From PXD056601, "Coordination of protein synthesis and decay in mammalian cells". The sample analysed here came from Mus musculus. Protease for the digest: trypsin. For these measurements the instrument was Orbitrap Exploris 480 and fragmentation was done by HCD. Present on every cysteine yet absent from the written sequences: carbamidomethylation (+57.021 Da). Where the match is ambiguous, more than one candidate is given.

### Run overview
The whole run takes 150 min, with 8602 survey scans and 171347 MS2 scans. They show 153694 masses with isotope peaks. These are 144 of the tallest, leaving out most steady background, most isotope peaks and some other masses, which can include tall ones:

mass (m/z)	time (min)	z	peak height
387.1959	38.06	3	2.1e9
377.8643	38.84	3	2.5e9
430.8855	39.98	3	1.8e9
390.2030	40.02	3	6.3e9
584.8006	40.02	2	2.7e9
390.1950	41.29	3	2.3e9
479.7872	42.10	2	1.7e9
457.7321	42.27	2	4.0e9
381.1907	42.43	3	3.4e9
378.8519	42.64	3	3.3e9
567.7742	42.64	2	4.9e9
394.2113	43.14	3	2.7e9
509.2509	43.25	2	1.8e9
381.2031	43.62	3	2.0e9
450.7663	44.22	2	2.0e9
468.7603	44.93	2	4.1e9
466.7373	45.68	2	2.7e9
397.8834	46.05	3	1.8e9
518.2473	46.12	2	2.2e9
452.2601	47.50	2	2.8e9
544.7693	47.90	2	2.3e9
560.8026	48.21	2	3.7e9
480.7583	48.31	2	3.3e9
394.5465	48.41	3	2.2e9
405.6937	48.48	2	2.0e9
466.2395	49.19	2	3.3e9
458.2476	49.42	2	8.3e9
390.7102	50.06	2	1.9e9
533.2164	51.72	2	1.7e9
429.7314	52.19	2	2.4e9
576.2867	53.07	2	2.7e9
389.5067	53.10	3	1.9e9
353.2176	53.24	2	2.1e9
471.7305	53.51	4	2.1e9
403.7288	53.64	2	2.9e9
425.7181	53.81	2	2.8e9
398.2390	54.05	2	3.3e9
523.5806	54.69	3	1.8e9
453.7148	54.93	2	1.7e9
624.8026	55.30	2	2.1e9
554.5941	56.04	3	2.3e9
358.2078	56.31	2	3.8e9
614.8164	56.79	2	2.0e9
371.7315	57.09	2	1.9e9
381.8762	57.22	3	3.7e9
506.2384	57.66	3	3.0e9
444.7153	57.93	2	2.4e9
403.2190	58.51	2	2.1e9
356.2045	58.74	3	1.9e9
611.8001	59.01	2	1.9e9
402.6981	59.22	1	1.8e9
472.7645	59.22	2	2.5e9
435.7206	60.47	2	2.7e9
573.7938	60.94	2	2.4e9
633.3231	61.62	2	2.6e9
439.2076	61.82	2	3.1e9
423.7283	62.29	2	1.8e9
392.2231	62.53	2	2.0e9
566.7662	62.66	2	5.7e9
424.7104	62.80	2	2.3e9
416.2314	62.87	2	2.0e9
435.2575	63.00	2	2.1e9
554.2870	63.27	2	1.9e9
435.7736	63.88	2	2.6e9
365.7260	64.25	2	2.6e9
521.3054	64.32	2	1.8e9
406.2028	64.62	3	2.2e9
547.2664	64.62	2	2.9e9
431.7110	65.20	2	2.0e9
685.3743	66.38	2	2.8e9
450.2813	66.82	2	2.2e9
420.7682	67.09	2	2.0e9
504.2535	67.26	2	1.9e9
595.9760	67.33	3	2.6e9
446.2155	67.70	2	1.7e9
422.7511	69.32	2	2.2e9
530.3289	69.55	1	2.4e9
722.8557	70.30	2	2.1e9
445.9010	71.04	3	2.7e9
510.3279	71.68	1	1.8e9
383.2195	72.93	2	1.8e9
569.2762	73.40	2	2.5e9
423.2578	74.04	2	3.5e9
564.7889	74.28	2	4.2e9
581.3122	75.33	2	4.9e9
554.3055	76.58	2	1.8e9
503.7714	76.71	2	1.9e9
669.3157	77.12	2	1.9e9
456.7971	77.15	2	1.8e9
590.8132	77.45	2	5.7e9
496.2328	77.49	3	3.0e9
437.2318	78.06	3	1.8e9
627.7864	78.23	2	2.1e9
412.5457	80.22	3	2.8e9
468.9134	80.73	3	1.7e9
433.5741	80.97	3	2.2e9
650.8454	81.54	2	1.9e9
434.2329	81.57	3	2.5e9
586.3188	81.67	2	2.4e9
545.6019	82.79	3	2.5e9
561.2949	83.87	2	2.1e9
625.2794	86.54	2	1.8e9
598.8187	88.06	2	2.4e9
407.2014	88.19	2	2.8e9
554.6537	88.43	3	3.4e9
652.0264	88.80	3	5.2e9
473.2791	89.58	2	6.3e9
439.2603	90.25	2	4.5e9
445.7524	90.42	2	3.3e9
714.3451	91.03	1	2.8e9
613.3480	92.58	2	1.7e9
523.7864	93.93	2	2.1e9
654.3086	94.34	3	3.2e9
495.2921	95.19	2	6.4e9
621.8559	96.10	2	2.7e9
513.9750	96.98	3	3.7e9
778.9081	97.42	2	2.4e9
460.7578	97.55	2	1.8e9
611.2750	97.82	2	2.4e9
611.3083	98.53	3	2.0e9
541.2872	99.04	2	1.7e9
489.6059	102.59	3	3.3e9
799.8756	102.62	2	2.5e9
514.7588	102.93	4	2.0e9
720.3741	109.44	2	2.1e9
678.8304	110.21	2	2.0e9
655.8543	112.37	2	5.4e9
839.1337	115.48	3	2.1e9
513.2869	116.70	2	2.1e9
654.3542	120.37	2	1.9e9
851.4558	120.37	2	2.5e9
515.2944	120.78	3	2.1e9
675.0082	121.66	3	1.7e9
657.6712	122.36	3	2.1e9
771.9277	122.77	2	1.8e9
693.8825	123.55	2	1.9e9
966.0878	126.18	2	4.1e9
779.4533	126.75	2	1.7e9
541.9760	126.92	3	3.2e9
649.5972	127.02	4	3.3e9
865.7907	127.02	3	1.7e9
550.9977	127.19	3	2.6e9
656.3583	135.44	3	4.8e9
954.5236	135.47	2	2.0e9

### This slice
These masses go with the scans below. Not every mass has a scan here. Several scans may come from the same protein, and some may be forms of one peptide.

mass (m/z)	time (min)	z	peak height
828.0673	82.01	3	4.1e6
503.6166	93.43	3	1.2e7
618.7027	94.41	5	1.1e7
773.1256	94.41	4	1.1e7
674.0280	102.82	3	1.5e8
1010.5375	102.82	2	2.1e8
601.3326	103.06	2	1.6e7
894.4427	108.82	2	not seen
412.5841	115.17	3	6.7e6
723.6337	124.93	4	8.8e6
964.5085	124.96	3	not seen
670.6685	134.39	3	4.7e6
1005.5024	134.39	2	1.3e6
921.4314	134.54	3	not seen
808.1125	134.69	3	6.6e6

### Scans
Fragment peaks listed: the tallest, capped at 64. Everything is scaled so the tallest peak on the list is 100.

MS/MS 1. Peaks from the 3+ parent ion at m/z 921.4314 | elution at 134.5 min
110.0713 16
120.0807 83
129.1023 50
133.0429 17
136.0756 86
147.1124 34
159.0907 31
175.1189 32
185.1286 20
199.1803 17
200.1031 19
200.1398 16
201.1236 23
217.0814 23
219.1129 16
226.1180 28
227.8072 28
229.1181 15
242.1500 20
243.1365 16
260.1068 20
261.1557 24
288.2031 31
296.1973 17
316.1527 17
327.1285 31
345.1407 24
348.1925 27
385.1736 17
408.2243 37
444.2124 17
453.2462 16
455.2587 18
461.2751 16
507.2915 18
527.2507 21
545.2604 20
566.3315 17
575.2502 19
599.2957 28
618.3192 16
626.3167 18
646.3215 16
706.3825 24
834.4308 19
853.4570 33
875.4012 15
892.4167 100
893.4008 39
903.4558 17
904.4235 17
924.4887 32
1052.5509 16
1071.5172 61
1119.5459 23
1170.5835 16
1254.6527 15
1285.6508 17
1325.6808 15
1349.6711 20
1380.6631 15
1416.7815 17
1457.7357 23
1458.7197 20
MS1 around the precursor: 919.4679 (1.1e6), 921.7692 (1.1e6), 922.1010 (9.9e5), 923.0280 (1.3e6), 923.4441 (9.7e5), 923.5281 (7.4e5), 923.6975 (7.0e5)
Leading candidate: TDVCVFAAQEDLETMQAFAQVFNK (prob. 90%)
Source protein: eIF5-mimic protein 2 (Bzw1, Q9CQC6)
Peak assignments:
y1 147.1124
y2 261.1557
y3 408.2243
y4 507.2915
y6 706.3825
y7 853.4570
y8 924.4887
y9 1052.5509
b2 217.0814
b3 316.1527
b5 575.2502
y1-H2O 129.1023
y5-NH3 618.3192
F immonium 120.0807
C(cam) immonium 133.0429

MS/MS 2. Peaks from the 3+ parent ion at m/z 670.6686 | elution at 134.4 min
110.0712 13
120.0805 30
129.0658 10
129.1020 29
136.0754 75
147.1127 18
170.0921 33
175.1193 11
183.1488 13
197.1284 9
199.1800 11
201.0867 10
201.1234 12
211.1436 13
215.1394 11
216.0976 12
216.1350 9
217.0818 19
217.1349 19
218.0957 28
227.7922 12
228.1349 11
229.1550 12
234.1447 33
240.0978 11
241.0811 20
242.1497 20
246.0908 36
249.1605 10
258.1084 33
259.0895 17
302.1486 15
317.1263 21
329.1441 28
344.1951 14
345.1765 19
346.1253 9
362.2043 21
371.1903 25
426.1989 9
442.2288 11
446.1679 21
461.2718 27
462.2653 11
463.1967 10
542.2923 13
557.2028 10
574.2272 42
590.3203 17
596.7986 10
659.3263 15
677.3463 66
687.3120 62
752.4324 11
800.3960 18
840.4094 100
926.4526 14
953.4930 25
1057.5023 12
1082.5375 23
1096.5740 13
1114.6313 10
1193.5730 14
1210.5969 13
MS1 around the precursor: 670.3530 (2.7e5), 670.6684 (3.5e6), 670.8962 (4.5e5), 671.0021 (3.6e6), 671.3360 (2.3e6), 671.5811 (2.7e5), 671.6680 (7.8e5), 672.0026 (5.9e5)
Leading candidate: NMAEQIIQEIYSQ[+0.9840]VQSK (prob. 99%)
Source protein: Transketolase (Tkt, P40142)
Peak assignments:
y1 147.1127
y2 234.1447
y3 362.2043
y4 461.2718
y5 590.3203
y6 677.3463
y7 840.4094
y8 953.4930
y9 1082.5375
y10 1210.5969
b2 246.0908
b3 317.1263
b4 446.1679
b5 574.2272
b6 687.3120
b7 800.3960
b9 1057.5023
y1-H2O 129.1020
y2-H2O 216.1350
y3-H2O 344.1951
y3-NH3 345.1765
y10-NH3 1193.5730
y10-H2O 2+ 596.7986
b5-NH3 557.2028
a2 218.0957
int(AE) 201.0867
int(QS) 216.0976
int(SQ[+0.9840]) 217.0818
int(VQ) 228.1349
int(EQ-H2O) 240.0978
int(QI) 242.1497
int(EQ) 258.1084
int(AEQ) 329.1441
int(EQI) 371.1903
int(AEQI) 442.2288
Y immonium 136.0754

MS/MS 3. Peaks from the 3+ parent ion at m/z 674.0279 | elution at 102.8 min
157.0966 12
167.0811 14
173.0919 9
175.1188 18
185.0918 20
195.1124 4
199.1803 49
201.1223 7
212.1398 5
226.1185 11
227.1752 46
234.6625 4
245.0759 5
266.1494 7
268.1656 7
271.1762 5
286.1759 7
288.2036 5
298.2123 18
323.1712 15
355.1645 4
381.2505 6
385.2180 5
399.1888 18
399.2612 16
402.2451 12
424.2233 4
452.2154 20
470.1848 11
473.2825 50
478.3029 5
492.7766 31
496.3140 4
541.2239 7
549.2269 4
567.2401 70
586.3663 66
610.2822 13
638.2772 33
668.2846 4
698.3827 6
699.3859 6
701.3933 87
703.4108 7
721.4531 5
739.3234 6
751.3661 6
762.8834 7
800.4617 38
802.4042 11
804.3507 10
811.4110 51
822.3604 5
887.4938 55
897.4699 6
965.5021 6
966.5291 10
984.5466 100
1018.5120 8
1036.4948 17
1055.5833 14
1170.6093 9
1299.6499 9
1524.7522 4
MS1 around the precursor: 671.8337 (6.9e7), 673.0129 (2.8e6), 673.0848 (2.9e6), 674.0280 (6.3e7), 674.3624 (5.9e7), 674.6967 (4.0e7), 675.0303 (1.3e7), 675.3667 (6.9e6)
Leading candidate: ILATPPQEDAPSVDIANIR (prob. 99%)
Source protein: Transketolase (Tkt, P40142)
Peak assignments:
y1 175.1188
y2 288.2036
y3 402.2451
y4 473.2825
y5 586.3663
y6 701.3933
y7 800.4617
y8 887.4938
y9 984.5466
y9 2+ 492.7766
y10 1055.5833
y11 1170.6093
y12 1299.6499
y14 1524.7522
y14 2+ 762.8834
y15 2+ 811.4110
b2 227.1752
b3 298.2123
b4 399.2612
b5 496.3140
y2-NH3 271.1762
y3-NH3 385.2180
y9-H2O 966.5291
y15-H2O 2+ 802.4042
b4-H2O 381.2505
b5-H2O 478.3029
b7-H2O 703.4108
b10-H2O 1018.5120
a2 199.1803
int(PS-CO) 157.0966
int(PS-H2O) 167.0811
int(AT) 173.0919
int(PS) 185.0918
int(PP) 195.1124
int(PQ) 226.1185
int(ED) 245.0759
int(LAT-H2O) 268.1656
int(LAT) 286.1759
int(PPQ) 323.1712
int(PSVD) 399.1888
int(PPQE) 452.2154
int(PQED) 470.1848
int(PQEDA) 541.2239
int(PPQED) 567.2401
int(PPQEDA) 638.2772

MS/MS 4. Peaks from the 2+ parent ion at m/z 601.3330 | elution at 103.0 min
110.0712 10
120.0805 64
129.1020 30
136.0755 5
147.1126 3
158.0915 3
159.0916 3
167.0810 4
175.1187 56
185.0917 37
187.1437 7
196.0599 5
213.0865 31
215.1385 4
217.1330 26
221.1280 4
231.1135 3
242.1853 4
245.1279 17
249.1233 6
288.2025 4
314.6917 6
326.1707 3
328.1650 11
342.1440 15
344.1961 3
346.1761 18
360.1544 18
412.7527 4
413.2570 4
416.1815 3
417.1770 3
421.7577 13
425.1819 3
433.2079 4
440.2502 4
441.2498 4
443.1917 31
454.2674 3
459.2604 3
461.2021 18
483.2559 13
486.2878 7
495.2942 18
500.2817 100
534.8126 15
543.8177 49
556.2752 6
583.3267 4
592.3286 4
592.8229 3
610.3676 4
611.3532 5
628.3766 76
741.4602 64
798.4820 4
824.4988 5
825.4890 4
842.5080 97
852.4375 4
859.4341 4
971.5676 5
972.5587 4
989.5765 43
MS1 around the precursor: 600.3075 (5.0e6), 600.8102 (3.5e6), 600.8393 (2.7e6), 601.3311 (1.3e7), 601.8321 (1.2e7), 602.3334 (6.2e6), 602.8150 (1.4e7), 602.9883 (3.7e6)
Leading candidate: DPFTIKPLDR (prob. 99%)
Source protein: Transketolase (Tkt, P40142)
Peak assignments:
y1 175.1187
y4 500.2817
y5 628.3766
y5 2+ 314.6917
y6 741.4602
y7 842.5080
y7 2+ 421.7577
y8 989.5765
y8 2+ 495.2942
y9 2+ 543.8177
b2 213.0865
b3 360.1544
b4 461.2021
y1-NH3 158.0915
y4-NH3 483.2559
y5-H2O 610.3676
y5-NH3 611.3532
y7-H2O 824.4988
y7-NH3 825.4890
y7-H2O 2+ 412.7527
y8-H2O 971.5676
y8-H2O 2+ 486.2878
y9-H2O 2+ 534.8126
b3-H2O 342.1440
b4-H2O 443.1917
b5-H2O 556.2752
a2 185.0917
a4 433.2079
prec-H2O 2+ 592.3286
prec-NH3 2+ 592.8229
int(TI-CO) 187.1437
int(TI) 215.1385
int(PF-CO) 217.1330
int(FT-CO) 221.1280
int(FT-H2O) 231.1135
int(IK) 242.1853
int(PF) 245.1279
int(FT) 249.1233
int(PLD) 326.1707
int(PFT-H2O) 328.1650
int(PFT) 346.1761
int(KPLD) 454.2674
int(PFTI) 459.2604
F immonium 120.0805
y7-H2O 2+ M+1 413.2570

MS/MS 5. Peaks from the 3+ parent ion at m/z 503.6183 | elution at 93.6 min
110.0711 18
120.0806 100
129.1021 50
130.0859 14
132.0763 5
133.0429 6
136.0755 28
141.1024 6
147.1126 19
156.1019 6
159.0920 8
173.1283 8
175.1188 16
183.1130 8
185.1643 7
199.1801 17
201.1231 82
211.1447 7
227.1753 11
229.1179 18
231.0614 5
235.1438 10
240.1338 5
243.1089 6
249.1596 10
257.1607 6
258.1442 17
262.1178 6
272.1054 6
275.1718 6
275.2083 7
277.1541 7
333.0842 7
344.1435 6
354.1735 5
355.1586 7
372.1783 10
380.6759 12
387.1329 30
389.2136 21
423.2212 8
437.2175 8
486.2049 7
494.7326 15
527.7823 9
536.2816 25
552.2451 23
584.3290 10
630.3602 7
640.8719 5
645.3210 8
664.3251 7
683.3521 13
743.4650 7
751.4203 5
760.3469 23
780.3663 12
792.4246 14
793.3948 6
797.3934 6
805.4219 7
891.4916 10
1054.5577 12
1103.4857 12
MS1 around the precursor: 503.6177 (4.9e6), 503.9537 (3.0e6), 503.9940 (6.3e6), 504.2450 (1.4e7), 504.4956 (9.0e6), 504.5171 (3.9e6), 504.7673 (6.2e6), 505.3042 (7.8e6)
Leading candidate: DIILYVKEEMKK (prob. 99%)
Source protein: eIF5-mimic protein 2 (Bzw1, Q9CQC6)
Peak assignments:
y1 147.1126
y2 275.2083
y5 664.3251
y6 792.4246
y7 891.4916
y8 1054.5577
y8 2+ 527.7823
y9 2+ 584.3290
y10 2+ 640.8719
b2 229.1179
y1-H2O 129.1021
y1-NH3 130.0859
a2 201.1231
Y immonium 136.0755
Probably mixed in: KKDASDDLDDLNFFNQK (4+), giving y2 275.1718, y3 389.2136, y4 536.2816, b6 645.3210, y5 683.3521, b7 760.3469, y6 797.3934, b10 1103.4857

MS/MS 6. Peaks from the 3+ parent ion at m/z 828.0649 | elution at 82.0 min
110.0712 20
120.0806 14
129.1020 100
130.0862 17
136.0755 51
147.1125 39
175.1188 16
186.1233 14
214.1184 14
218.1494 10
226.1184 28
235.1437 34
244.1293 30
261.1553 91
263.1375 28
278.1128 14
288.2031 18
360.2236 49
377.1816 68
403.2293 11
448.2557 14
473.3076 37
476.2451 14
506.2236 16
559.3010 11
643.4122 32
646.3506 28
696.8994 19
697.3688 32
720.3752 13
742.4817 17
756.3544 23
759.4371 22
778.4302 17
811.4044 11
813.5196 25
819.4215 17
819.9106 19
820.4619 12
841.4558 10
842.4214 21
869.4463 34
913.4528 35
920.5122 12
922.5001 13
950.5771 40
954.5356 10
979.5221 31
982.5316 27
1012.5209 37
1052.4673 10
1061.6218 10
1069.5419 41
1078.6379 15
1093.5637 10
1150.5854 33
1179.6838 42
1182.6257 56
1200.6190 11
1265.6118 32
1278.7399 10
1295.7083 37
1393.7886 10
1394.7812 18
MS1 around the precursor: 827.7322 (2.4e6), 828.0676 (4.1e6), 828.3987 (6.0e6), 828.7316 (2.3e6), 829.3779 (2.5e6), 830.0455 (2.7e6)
Leading candidate: TSRPENAIIYSN[+0.9840]NEDFQVGQAK (prob. 35%); else TSRPENAIIYSNN[+0.9840]EDFQVGQAK (prob. 30%); else TSRPENAIIYSNNEDFQ[+0.9840]VGQAK (prob. 15%); else TSRPENAIIYSNNEDFQVGQAK as its M+1 isotope (prob. 5%)
Source protein: Transketolase (Tkt, P40142)
Peak assignments (first sequence):
y1 147.1125
y2 218.1494
y4 403.2293
b8 869.4463
b9 982.5316
y1-H2O 129.1020
y1-NH3 130.0862
a8 841.4558
a9 954.5356
F immonium 120.0806
Y immonium 136.0755

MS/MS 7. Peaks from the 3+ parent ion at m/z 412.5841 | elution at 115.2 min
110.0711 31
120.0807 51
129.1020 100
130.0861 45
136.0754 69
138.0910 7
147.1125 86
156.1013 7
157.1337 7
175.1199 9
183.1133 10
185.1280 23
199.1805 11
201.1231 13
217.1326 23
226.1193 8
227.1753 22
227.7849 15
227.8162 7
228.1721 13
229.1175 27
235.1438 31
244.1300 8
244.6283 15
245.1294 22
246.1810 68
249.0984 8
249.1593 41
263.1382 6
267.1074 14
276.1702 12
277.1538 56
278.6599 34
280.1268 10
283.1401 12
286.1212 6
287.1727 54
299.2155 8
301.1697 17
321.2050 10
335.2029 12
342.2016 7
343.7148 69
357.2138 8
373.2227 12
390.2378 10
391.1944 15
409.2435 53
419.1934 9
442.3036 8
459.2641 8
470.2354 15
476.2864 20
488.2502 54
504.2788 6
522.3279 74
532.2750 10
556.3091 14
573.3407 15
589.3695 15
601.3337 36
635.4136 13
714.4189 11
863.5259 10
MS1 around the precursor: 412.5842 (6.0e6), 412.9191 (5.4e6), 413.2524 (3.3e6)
Leading candidate: PFKDIILYVK (prob. 99%)
Source protein: eIF5-mimic protein 2 (Bzw1, Q9CQC6)
Peak assignments:
y1 147.1125
y2 246.1810
y3 409.2435
y4 522.3279
y5 635.4136
y7 863.5259
b2 245.1294
b3 373.2227
b4 488.2502
b4 2+ 244.6283
b5 601.3337
b5 2+ 301.1697
b6 714.4189
y1-H2O 129.1020
y1-NH3 130.0861
y2-H2O 228.1721
b4-H2O 470.2354
a2 217.1326
a5 573.3407
int(II-CO) 199.1805
int(DI-CO) 201.1231
int(II) 227.1753
int(DI) 229.1175
int(YV-CO) 235.1438
int(KD) 244.1300
int(LY-CO) 249.1593
int(YV) 263.1382
int(FK) 276.1702
int(LY) 277.1538
int(DII) 342.2016
int(KDI) 357.2138
int(ILY) 390.2378
int(FKD) 391.1944
int(FKDI) 504.2788
F immonium 120.0807
Y immonium 136.0754

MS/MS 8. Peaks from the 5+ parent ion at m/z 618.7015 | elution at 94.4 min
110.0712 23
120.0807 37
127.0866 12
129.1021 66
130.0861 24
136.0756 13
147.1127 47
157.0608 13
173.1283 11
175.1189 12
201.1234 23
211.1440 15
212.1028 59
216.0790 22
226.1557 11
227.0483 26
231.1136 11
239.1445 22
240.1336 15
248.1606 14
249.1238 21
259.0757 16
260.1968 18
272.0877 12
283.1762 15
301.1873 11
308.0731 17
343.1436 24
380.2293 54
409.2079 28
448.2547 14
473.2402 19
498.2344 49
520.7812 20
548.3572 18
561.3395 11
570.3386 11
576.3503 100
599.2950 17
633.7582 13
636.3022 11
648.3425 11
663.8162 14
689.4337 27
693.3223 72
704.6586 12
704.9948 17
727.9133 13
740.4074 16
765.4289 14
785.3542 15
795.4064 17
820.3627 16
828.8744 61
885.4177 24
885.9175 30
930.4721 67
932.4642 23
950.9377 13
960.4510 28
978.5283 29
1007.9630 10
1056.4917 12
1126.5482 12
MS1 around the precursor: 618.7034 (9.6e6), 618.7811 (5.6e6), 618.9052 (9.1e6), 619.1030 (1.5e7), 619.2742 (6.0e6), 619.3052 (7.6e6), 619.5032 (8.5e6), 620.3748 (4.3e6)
Leading candidate: KPGPPVLSSDPNMLSNEEAGHHFEQMLK (prob. 99%)
Source protein: Nuclear pore complex protein Nup155 (Nup155, Q99P88)
Peak assignments:
y1 147.1127
y2 260.1968
y5 648.3425
y6 795.4064
y7 932.4642
y9 1126.5482
y10 2+ 599.2950
y11 2+ 663.8162
y13 2+ 785.3542
y14 2+ 828.8744
y15 2+ 885.4177
y16 2+ 950.9377
y17 2+ 1007.9630
y18 2+ 1056.4917
y18 3+ 704.6586
b2 226.1557
b3 283.1762
b4 380.2293
b5 2+ 239.1445
b6 576.3503
b7 689.4337
b10 978.5283
y1-H2O 129.1021
y1-NH3 130.0861
y14-NH3 2+ 820.3627
a6 548.3572
int(LS-CO) 173.1283
int(LS) 201.1234
int(PN) 212.1028
int(PNM) 343.1436
int(PGPPV) 448.2547
int(PGPPVL) 561.3395
H immonium 110.0712
F immonium 120.0807
y18 3+ M+1 704.9948
y15 2+ M+1 885.9175

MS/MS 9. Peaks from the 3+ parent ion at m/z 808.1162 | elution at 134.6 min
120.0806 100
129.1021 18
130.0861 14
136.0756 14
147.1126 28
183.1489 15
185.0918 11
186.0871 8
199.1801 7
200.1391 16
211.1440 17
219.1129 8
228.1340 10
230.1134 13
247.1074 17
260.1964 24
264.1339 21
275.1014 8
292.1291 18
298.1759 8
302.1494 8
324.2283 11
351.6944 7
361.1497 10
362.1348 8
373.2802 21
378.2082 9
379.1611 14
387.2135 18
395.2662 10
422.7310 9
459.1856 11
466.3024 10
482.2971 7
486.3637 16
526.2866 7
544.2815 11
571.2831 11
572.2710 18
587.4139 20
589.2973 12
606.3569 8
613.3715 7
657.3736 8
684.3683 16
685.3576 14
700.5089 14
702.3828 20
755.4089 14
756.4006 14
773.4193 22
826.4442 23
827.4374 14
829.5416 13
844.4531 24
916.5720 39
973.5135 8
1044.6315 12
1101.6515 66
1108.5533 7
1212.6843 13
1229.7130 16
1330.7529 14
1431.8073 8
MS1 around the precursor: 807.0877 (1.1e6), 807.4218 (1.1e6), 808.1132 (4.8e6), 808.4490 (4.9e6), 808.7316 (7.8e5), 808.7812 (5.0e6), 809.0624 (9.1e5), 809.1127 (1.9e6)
Leading candidate: QYSPLLAAFTTQGQSELTLLLK (prob. 90%)
Source protein: eIF5-mimic protein 2 (Bzw1, Q9CQC6)
Peak assignments:
y1 147.1126
y2 260.1964
y3 373.2802
y4 486.3637
y5 587.4139
y7 829.5416
y8 916.5720
y9 1044.6315
y10 1101.6515
y11 1229.7130
y12 1330.7529
y13 1431.8073
b2 292.1291
b3 379.1611
b5 589.2973
b6 702.3828
b7 773.4193
b8 844.4531
y1-H2O 129.1021
y1-NH3 130.0861
y11-NH3 1212.6843
y11-H2O 2+ 606.3569
y12-NH3 2+ 657.3736
b2-NH3 275.1014
b3-H2O 361.1497
b3-NH3 362.1348
b4-NH3 459.1856
b5-H2O 571.2831
b5-NH3 572.2710
b6-H2O 684.3683
b6-NH3 685.3576
b7-H2O 755.4089
b8-H2O 826.4442
b8-NH3 827.4374
b9-H2O 973.5135
a2 264.1339
int(PL-CO) 183.1489
int(SP) 185.0918
int(QG) 186.0871
int(PL) 211.1440
int(AF) 219.1129
int(TQ) 230.1134
int(SPL) 298.1759
int(PLL) 324.2283
int(PLLA) 395.2662
int(PLLAA) 466.3024
int(PLLAAF) 613.3715
F immonium 120.0806
Y immonium 136.0756

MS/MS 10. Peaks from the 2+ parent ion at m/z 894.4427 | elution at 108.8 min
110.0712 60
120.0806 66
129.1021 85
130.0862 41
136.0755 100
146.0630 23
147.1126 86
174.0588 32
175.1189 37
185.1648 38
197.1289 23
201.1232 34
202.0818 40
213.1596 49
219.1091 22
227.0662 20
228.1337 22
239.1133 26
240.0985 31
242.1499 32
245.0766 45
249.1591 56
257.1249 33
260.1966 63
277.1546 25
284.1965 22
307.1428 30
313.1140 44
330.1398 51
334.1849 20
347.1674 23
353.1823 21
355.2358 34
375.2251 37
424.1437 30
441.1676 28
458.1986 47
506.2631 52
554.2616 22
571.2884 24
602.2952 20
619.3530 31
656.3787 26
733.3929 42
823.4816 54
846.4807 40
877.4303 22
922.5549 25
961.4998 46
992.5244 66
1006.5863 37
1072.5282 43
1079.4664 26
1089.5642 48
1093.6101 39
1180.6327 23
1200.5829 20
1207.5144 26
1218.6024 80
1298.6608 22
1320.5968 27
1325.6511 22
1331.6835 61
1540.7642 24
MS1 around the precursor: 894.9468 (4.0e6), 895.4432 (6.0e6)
Leading candidate: LYGEFADPFKLAECK (prob. 80%)
Source protein: Nuclear pore complex protein Nup155 (Nup155, Q99P88), if the peptide is right
Peak assignments:
y1 147.1126
y2 307.1428
y8 992.5244
y11 1325.6511
b2 277.1546
y1-H2O 129.1021
y1-NH3 130.0862
y5-H2O 602.2952
a2 249.1591
F immonium 120.0806
Y immonium 136.0755

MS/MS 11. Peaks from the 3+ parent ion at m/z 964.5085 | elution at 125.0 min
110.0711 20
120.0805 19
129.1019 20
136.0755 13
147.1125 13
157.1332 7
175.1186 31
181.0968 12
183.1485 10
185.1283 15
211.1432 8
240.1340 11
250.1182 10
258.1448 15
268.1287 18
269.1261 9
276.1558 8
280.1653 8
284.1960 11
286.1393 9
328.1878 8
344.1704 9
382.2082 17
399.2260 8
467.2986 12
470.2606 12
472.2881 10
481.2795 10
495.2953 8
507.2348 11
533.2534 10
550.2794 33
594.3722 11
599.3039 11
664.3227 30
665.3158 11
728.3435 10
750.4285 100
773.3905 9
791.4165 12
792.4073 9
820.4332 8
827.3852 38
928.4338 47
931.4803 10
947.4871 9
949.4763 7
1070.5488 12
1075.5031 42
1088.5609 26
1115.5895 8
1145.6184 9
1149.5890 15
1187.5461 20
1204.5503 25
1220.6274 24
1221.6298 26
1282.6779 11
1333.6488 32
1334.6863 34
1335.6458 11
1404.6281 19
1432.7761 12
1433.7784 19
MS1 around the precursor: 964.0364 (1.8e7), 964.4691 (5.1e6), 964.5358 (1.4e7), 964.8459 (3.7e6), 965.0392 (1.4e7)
Leading candidate: LAVIHCAGYSDPILVHTLWQDIIEK (prob. 90%)
Source protein: Nuclear pore complex protein Nup155 (Nup155, Q99P88)
Peak assignments:
y1 147.1125
y2 276.1558
y7 931.4803
y9 1145.6184
y10 1282.6779
b2 185.1283
b3 284.1960
b11 1187.5461
y1-H2O 129.1019
y2-H2O 258.1448
a2 157.1332
H immonium 110.0711
Y immonium 136.0755
Probably mixed in: LPNGLVIASLENYAPLSR (2+), giving y1 175.1186, b2 211.1432, b4 382.2082, y4 472.2881, b5 495.2953, y7 820.4332, y8 949.4763, y10 1149.5890, y11 1220.6274, y13 1432.7761

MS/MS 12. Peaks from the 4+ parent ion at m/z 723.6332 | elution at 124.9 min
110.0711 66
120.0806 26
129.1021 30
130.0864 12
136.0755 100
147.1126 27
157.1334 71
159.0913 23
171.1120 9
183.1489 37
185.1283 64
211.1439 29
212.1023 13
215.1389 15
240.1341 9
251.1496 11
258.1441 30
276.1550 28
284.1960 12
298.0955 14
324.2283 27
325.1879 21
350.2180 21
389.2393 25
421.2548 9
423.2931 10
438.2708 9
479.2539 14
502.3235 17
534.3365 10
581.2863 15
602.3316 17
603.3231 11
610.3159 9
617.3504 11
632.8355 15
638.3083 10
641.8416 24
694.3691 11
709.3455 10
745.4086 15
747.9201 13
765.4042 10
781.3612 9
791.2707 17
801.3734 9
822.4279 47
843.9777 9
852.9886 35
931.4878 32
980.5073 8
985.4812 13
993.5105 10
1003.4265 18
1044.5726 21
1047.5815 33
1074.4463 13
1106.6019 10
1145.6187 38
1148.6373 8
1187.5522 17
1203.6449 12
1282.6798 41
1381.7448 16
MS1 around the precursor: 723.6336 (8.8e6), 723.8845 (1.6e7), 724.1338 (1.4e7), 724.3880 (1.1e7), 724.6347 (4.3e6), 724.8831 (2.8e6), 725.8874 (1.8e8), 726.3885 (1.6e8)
Same neutral mass as scan 11, in a different charge state and at about the same time. Recurring here: that scan's b2, b3, b11, y1, y2, y7, y9 and y10.
Leading candidate: LAVIHCAGYSDPILVHTLWQDIIEK (prob. 99%)
Source protein: Nuclear pore complex protein Nup155 (Nup155, Q99P88)
Peak assignments:
y1 147.1126
y2 276.1550
y3 389.2393
y4 502.3235
y5 617.3504
y6 745.4086
y7 931.4878
y8 1044.5726
y9 1145.6187
y10 1282.6798
y10 2+ 641.8416
y11 1381.7448
y12 2+ 747.9201
y14 2+ 852.9886
b2 185.1283
b3 284.1960
b5 534.3365
b6 694.3691
b7 765.4042
b8 822.4279
b11 1187.5522
y1-H2O 129.1021
y1-NH3 130.0864
y2-H2O 258.1441
y10-H2O 2+ 632.8355
y14-H2O 2+ 843.9777
a2 157.1334
int(AV) 171.1120
int(PI-CO) 183.1489
int(PI) 211.1439
int(TL) 215.1389
int(IH) 251.1496
int(HC) 298.0955
int(PIL) 324.2283
int(VIH) 350.2180
int(AVIH) 421.2548
int(PILV) 423.2931
H immonium 110.0711
Y immonium 136.0755
W immonium 159.0913

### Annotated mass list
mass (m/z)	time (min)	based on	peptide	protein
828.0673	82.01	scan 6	TSRPENAIIYSN[+0.9840]NEDFQVGQAK (modification uncertain)	Tkt
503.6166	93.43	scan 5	DIILYVKEEMKK	Bzw1
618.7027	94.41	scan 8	KPGPPVLSSDPNMLSNEEAGHHFEQMLK	Nup155
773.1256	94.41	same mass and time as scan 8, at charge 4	KPGPPVLSSDPNMLSNEEAGHHFEQMLK	Nup155
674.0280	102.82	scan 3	ILATPPQEDAPSVDIANIR	Tkt
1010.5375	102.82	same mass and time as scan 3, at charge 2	ILATPPQEDAPSVDIANIR	Tkt
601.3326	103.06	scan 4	DPFTIKPLDR	Tkt
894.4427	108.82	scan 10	LYGEFADPFKLAECK (uncertain)	Nup155, if the peptide is right
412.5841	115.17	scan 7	PFKDIILYVK	Bzw1
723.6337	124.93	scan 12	LAVIHCAGYSDPILVHTLWQDIIEK	Nup155
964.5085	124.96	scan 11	LAVIHCAGYSDPILVHTLWQDIIEK	Nup155
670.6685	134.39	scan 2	NMAEQIIQEIYSQ[+0.9840]VQSK	Tkt
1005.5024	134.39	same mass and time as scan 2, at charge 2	NMAEQIIQEIYSQ[+0.9840]VQSK	Tkt
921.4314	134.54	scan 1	TDVCVFAAQEDLETMQAFAQVFNK	Bzw1
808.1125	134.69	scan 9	QYSPLLAAFTTQGQSELTLLLK	Bzw1

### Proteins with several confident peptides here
- Scans 1, 5, 7 and 9: 4 peptides of eIF5-mimic protein 2 (Bzw1, Q9CQC6). These scans cover residues 93-116, 270-284 and 323-344 of its 419 residues.
- Scans 2, 3, 4 and 6: 4 peptides of Transketolase (Tkt, P40142). These scans cover residues 265-281, 284-302, 472-493 and 533-542 of its 623 residues.
- Scans 8, 11 and 12: 2 peptides of Nuclear pore complex protein Nup155 (Nup155, Q99P88). These scans cover residues 998-1025 and 1203-1227 of its 1391 residues. Scan 10 may belong here too.